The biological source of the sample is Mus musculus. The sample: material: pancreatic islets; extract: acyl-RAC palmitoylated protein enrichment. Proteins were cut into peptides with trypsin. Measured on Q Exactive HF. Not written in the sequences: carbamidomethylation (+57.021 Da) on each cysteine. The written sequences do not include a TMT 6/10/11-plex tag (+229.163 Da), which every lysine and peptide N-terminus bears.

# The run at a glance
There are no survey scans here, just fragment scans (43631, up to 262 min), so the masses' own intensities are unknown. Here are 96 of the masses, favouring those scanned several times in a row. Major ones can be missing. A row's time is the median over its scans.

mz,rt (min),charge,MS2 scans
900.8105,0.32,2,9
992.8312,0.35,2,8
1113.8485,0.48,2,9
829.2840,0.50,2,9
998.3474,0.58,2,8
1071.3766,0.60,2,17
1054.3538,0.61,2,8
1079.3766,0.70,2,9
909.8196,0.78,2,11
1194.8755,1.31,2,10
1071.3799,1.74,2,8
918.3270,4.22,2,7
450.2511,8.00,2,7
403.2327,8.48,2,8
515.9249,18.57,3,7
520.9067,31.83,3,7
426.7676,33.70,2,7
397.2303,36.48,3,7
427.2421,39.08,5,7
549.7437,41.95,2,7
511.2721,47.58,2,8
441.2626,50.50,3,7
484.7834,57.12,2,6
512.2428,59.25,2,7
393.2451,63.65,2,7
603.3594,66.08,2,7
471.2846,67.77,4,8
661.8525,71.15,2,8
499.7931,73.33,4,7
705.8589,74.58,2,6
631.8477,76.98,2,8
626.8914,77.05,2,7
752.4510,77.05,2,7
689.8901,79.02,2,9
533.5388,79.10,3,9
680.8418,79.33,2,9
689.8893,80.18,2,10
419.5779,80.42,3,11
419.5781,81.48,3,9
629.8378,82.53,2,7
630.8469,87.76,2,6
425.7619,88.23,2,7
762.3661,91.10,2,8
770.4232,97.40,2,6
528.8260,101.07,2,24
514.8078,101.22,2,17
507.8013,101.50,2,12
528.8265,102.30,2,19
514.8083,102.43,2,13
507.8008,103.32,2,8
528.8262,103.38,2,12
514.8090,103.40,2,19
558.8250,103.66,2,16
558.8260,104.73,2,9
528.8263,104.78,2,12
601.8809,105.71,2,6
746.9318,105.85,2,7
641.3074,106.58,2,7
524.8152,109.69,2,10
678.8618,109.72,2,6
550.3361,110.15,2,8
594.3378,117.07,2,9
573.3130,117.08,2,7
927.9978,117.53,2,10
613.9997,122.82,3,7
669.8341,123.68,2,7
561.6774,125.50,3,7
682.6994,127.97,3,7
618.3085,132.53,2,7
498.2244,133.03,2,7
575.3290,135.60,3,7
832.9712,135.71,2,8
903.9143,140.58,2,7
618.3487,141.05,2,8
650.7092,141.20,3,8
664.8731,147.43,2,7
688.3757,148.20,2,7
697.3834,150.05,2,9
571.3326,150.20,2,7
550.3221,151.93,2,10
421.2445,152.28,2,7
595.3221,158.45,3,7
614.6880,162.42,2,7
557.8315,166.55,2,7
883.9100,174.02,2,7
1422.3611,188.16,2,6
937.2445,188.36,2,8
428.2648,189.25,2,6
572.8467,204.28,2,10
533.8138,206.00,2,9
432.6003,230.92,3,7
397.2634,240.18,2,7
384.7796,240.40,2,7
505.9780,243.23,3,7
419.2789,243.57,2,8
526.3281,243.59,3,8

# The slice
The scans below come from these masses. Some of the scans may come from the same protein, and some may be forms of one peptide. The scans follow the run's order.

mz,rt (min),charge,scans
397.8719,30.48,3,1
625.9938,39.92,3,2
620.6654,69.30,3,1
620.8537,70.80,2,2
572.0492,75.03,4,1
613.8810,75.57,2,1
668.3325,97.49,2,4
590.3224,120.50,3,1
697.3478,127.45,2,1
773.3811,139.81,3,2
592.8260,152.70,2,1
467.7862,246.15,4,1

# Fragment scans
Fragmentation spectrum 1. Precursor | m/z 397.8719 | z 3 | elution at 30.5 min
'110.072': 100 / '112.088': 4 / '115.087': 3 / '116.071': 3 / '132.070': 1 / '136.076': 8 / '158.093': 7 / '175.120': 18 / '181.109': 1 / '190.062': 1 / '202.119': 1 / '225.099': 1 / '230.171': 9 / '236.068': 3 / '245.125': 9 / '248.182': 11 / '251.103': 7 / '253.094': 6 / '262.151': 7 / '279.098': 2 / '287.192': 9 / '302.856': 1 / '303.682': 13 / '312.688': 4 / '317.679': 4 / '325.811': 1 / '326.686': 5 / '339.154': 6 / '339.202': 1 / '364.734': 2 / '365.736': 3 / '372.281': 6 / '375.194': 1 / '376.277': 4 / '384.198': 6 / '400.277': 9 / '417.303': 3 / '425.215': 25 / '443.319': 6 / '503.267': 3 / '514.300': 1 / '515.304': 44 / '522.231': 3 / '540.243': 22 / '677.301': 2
Likeliest peptide: GLDHDYSR, probability 0.99
Peaks accounted for:
  175.120 y1
  262.151 y2
  425.215 y3
  540.243 y4
  677.301 y5
  339.154 y5++
  287.192 b1
  400.277 b2
  515.304 b3
  326.686 b4++
  384.198 b5++
  158.093 y1-NH3
  245.125 y2-NH3
  522.231 y4-H2O
  317.679 b4-H2O++
  375.194 b5-H2O++
  372.281 a2
  225.099 int. DH-CO
  251.103 int. YS
  253.094 int. DH
  279.098 int. DY
  110.072 imm H
  112.088 imm R-NH3
  136.076 imm Y
  230.171 cleaved tag

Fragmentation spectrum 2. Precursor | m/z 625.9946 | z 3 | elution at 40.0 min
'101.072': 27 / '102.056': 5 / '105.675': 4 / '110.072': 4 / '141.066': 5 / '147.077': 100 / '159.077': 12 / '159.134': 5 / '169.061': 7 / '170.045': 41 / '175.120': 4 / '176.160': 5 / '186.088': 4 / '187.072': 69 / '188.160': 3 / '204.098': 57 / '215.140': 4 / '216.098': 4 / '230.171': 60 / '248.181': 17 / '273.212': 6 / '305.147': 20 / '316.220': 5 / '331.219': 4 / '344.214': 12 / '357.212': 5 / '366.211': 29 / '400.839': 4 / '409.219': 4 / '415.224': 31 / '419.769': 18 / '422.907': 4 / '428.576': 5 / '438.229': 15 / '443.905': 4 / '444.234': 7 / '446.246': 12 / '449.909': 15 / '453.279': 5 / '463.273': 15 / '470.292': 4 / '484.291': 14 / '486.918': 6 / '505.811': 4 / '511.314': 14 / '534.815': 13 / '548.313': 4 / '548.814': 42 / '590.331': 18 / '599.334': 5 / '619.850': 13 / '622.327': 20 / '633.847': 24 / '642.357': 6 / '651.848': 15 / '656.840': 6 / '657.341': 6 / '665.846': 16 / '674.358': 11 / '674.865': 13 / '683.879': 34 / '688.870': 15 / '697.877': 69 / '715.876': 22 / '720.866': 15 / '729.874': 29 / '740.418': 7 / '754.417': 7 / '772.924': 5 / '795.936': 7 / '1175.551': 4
Likeliest peptide: NHKEEM[Oxidation]SQLTGQ, probability 0.99
Peaks accounted for:
  147.077 y1
  204.098 y2
  305.147 y3
  344.214 b1
  419.769 b3++
  484.291 b4++
  548.814 b5++
  622.327 b6++
  665.846 b7++
  729.874 b8++
  186.088 y2-H2O
  187.072 y2-NH3
  656.840 b7-H2O++
  720.866 b8-H2O++
  316.220 a1
  453.279 a2
  101.072 imm Q
  102.056 imm E
  110.072 imm H
  230.171 cleaved tag
  657.341 b7-H2O++ iso1

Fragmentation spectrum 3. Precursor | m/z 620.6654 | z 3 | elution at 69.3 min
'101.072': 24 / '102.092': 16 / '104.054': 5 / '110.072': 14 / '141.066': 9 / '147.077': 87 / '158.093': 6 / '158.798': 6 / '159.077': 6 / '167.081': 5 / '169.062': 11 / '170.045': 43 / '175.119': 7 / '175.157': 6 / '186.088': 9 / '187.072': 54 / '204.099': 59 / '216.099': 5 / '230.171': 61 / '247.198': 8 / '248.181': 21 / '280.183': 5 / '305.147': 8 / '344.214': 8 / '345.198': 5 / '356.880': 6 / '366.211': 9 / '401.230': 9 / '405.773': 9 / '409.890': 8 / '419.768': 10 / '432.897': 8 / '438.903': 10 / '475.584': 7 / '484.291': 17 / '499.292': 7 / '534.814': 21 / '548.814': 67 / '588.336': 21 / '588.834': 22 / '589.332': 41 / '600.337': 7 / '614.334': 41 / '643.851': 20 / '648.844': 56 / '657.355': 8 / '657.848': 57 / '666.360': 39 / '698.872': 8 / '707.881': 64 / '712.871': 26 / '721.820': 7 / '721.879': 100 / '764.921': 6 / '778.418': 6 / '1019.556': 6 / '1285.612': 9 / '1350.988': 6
Relative to scan 2, the neutral mass is about 15.99 Da lighter. The peaks in common include that scan's b1, b3++, b4++, b5++, y1, y2 and y3. Shifted by that mass, divided by the ion's charge: that scan's b6++ to 614.334, b7++ to 657.848, b8++ to 721.879.
Likeliest peptide: NHKEEMSQLTGQ, probability 0.99
Peaks accounted for:
  147.077 y1
  204.099 y2
  305.147 y3
  344.214 b1
  419.768 b3++
  484.291 b4++
  548.814 b5++
  614.334 b6++
  657.848 b7++
  721.879 b8++
  778.418 b9++
  186.088 y2-H2O
  187.072 y2-NH3
  648.844 b7-H2O++
  712.871 b8-H2O++
  141.066 int. TG-H2O
  159.077 int. TG
  216.099 int. SQ
  101.072 imm Q
  104.054 imm M
  110.072 imm H
  230.171 cleaved tag

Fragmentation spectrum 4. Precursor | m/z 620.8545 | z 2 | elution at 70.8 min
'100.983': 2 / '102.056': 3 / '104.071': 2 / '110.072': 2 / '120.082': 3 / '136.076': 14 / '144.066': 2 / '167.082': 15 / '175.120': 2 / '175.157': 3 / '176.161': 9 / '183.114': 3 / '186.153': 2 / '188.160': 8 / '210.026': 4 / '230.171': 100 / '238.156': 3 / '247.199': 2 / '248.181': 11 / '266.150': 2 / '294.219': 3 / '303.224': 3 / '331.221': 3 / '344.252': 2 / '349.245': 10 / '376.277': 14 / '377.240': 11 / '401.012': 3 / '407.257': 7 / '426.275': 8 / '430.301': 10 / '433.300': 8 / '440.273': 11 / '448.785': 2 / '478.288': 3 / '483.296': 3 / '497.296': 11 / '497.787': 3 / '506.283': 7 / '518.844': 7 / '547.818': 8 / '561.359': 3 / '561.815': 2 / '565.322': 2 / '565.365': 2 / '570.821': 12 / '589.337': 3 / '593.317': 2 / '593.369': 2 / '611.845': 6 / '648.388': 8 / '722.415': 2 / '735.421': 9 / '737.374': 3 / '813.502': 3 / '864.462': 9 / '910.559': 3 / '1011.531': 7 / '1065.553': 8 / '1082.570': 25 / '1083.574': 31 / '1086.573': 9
Likeliest peptide: FESSGAGK, probability 0.99
Peaks accounted for:
  376.277 y1
  433.300 y2
  561.359 y4
  648.388 y5
  735.421 y6
  864.462 y7
  377.240 b1
  506.283 b2
  593.317 b3
  737.374 b5
  349.245 a1
  478.288 a2
  565.322 a3
  611.845 parent-H2O++
  102.056 imm E
  120.082 imm F
  230.171 cleaved tag

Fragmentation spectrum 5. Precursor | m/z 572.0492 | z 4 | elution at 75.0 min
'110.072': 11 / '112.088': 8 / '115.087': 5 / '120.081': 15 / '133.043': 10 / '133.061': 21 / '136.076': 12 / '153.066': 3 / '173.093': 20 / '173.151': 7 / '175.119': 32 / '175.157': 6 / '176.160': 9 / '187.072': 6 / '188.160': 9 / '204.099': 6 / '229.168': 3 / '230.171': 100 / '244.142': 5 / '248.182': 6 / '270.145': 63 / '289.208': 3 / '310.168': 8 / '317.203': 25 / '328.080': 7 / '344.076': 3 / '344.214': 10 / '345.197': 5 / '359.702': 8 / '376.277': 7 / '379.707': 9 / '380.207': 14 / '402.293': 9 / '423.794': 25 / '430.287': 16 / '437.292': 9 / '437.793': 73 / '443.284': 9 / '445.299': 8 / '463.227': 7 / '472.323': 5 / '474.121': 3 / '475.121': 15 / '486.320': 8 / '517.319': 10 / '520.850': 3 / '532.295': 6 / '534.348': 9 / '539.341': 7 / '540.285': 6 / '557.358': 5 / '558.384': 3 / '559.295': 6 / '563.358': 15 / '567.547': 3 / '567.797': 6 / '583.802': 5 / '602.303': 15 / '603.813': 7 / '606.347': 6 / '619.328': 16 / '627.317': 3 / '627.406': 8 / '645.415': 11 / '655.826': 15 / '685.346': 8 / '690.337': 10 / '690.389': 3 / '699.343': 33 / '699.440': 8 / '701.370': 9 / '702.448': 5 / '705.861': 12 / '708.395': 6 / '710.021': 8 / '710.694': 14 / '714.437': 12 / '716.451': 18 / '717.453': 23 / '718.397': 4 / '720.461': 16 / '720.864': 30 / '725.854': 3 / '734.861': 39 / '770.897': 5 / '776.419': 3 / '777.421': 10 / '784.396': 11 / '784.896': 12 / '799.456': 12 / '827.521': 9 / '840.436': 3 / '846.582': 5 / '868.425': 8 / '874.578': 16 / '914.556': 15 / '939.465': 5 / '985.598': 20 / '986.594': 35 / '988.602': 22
Likeliest peptide: GGGGGGFRGFSSGSAVVSGGSRR, probability 0.99
Peaks accounted for:
  175.119 y1
  532.295 y5
  619.328 y6
  310.168 y6++
  718.397 y7
  359.702 y7++
  603.813 y13++
  705.861 y15++
  344.214 b2
  540.285 b10++
  583.802 b11++
  627.317 b12++
  655.826 b13++
  699.343 b14++
  734.861 b15++
  784.396 b16++
  602.303 y6-NH3
  799.456 y8-H2O
  690.337 b14-H2O++
  725.854 b15-H2O++
  567.547 parent-H2O++++
  567.797 parent-NH3++++
  112.088 imm R-NH3
  120.081 imm F
  230.171 cleaved tag
  784.896 b16++ iso1

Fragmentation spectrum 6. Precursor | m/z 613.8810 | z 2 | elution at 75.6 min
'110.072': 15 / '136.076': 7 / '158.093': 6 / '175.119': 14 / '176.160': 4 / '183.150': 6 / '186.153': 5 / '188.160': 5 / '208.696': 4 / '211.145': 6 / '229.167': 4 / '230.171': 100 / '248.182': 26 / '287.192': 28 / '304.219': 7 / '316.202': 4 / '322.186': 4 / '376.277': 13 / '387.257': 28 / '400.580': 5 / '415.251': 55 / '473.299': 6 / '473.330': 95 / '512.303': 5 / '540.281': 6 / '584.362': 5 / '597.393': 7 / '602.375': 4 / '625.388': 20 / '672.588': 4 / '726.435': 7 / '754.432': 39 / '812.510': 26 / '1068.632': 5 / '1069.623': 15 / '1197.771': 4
Likeliest peptide: GQPLEPK, probability 0.99
Peaks accounted for:
  376.277 y1
  473.330 y2
  602.375 y3
  812.510 y5
  287.192 b1
  415.251 b2
  512.303 b3
  625.388 b4
  754.432 b5
  584.362 y3-H2O
  387.257 a2
  597.393 a4
  726.435 a5
  183.150 int. PL-CO
  211.145 int. PL
  230.171 cleaved tag

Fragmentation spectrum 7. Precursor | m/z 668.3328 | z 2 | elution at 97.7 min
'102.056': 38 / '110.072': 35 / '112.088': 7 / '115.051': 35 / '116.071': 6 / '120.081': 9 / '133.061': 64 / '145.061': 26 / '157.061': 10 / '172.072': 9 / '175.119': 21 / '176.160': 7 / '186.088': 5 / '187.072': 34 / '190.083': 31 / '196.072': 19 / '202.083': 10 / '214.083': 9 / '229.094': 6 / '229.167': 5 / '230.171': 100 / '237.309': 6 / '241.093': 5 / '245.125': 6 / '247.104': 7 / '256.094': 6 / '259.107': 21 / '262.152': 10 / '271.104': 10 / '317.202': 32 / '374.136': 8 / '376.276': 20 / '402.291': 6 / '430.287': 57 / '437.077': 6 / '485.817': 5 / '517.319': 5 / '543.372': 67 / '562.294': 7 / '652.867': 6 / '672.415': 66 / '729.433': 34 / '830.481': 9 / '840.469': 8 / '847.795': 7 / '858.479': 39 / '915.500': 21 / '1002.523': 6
Likeliest peptide: SLLEGEGSSGGGG, probability 0.99
Peaks accounted for:
  133.061 y2
  190.083 y3
  247.104 y4
  317.202 b1
  430.287 b2
  543.372 b3
  672.415 b4
  729.433 b5
  858.479 b6
  915.500 b7
  115.051 y2-H2O
  172.072 y3-H2O
  229.094 y4-H2O
  840.469 b6-H2O
  402.291 a2
  830.481 a6
  145.061 int. GS
  187.072 int. EG
  202.083 int. SGG
  102.056 imm E
  230.171 cleaved tag

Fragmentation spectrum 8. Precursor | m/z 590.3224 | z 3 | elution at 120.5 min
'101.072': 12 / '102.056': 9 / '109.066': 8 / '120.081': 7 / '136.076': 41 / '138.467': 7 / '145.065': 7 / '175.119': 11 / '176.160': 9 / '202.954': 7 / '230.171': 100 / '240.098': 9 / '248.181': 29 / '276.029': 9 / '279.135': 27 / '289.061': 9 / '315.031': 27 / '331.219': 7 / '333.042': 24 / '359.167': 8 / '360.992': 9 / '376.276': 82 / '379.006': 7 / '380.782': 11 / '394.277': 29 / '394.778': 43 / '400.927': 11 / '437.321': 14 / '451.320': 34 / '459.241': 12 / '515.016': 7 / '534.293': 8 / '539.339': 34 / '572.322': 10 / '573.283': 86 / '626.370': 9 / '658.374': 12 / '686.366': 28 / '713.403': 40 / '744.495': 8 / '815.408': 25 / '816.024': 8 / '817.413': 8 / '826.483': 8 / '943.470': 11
Likeliest peptide: DNNIEQISSYK, probability 0.99
Peaks accounted for:
  376.276 y1
  539.339 y2
  626.370 y3
  713.403 y4
  826.483 y5
  459.241 b2
  573.283 b3
  686.366 b4
  815.408 b5
  943.470 b6
  658.374 a4
  101.072 imm Q
  102.056 imm E
  136.076 imm Y
  230.171 cleaved tag

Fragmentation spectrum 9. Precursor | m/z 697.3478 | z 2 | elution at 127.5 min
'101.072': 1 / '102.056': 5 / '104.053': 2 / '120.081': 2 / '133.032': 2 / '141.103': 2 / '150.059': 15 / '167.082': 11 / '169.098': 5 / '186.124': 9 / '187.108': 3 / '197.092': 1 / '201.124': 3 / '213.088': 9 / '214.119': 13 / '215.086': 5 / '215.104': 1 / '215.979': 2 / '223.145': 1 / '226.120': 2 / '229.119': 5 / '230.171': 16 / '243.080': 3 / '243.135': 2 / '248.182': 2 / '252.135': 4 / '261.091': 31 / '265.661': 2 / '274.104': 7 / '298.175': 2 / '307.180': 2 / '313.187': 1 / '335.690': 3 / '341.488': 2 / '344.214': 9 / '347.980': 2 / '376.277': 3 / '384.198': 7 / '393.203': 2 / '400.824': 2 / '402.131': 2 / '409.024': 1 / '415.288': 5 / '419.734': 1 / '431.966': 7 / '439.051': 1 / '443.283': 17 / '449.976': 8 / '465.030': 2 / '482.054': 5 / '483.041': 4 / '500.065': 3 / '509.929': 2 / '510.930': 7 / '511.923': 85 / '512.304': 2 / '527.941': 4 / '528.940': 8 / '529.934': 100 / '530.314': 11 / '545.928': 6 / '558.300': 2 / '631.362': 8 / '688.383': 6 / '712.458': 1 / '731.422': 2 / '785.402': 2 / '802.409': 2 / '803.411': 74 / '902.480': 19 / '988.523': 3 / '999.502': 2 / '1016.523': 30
Likeliest peptide: NVSTGDVNVEM, probability 0.99
Peaks accounted for:
  150.059 y1
  344.214 b1
  443.283 b2
  530.314 b3
  631.362 b4
  688.383 b5
  803.411 b6
  902.480 b7
  1016.523 b8
  261.091 y2-H2O
  512.304 b3-H2O
  785.402 b6-H2O
  999.502 b8-NH3
  415.288 a2
  988.523 a8
  274.104 int. TGD
  313.187 int. VNV
  102.056 imm E
  104.053 imm M
  230.171 cleaved tag

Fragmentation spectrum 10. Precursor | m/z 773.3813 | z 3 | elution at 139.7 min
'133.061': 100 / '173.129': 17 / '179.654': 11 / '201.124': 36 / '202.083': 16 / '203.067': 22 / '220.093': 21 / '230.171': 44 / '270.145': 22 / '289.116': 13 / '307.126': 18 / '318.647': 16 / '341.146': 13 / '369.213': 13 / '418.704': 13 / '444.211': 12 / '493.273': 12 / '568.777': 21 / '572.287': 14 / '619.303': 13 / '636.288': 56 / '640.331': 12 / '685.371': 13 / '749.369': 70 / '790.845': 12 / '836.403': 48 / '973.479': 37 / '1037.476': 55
Likeliest peptide: M[Oxidation]SGDLSSNVTVSVTSSTISSN, probability 0.90
Peaks accounted for:
  133.061 y1
  220.093 y2
  307.126 y3
  636.288 b4
  749.369 b5
  836.403 b6
  1037.476 b8
  202.083 y2-H2O
  203.067 y2-NH3
  289.116 y3-H2O
  572.287 b4-CH4SO
  685.371 b5-CH4SO
  973.479 b8-CH4SO
  173.129 int. LS-CO
  201.124 int. LS
  230.171 cleaved tag

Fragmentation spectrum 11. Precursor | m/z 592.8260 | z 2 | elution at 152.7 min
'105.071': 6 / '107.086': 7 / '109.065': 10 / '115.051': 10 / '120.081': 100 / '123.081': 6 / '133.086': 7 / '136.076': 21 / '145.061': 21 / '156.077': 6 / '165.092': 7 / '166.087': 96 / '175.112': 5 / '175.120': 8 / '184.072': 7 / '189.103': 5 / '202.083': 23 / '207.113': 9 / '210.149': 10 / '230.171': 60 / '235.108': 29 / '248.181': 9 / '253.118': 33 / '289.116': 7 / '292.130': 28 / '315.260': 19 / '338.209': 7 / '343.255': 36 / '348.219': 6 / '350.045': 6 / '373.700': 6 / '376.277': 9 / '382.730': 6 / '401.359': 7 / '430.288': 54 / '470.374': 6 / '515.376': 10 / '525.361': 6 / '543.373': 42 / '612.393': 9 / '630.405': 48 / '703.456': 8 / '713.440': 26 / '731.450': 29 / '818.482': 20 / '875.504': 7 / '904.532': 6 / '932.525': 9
Likeliest peptide: ISISTSGGSF, probability 0.99
Peaks accounted for:
  166.087 y1
  253.118 y2
  343.255 b1
  430.288 b2
  543.373 b3
  630.405 b4
  731.450 b5
  818.482 b6
  875.504 b7
  932.525 b8
  235.108 y2-H2O
  292.130 y3-H2O
  525.361 b3-H2O
  612.393 b4-H2O
  713.440 b5-H2O
  315.260 a1
  515.376 a3
  703.456 a5
  904.532 a8
  115.051 int. GG
  145.061 int. SG
  184.072 int. SGG-H2O
  202.083 int. SGG
  289.116 int. SGGS
  120.081 imm F
  230.171 cleaved tag

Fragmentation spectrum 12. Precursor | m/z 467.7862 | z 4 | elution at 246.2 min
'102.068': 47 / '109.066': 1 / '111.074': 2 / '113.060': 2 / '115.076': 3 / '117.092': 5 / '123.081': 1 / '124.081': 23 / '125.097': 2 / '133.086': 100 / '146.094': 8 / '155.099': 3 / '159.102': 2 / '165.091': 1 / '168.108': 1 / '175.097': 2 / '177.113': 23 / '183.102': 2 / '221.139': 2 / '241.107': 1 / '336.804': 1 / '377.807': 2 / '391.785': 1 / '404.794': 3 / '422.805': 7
Likeliest peptide: not identified

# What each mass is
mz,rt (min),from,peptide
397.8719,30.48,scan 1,GLDHDYSR
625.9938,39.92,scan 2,NHKEEM[Oxidation]SQLTGQ
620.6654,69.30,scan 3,NHKEEMSQLTGQ
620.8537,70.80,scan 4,FESSGAGK
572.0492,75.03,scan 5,GGGGGGFRGFSSGSAVVSGGSRR
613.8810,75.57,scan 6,GQPLEPK
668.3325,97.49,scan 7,SLLEGEGSSGGGG
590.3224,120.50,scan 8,DNNIEQISSYK
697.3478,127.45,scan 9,NVSTGDVNVEM
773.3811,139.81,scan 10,M[Oxidation]SGDLSSNVTVSVTSSTISSN
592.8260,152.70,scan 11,ISISTSGGSF
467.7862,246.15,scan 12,unknown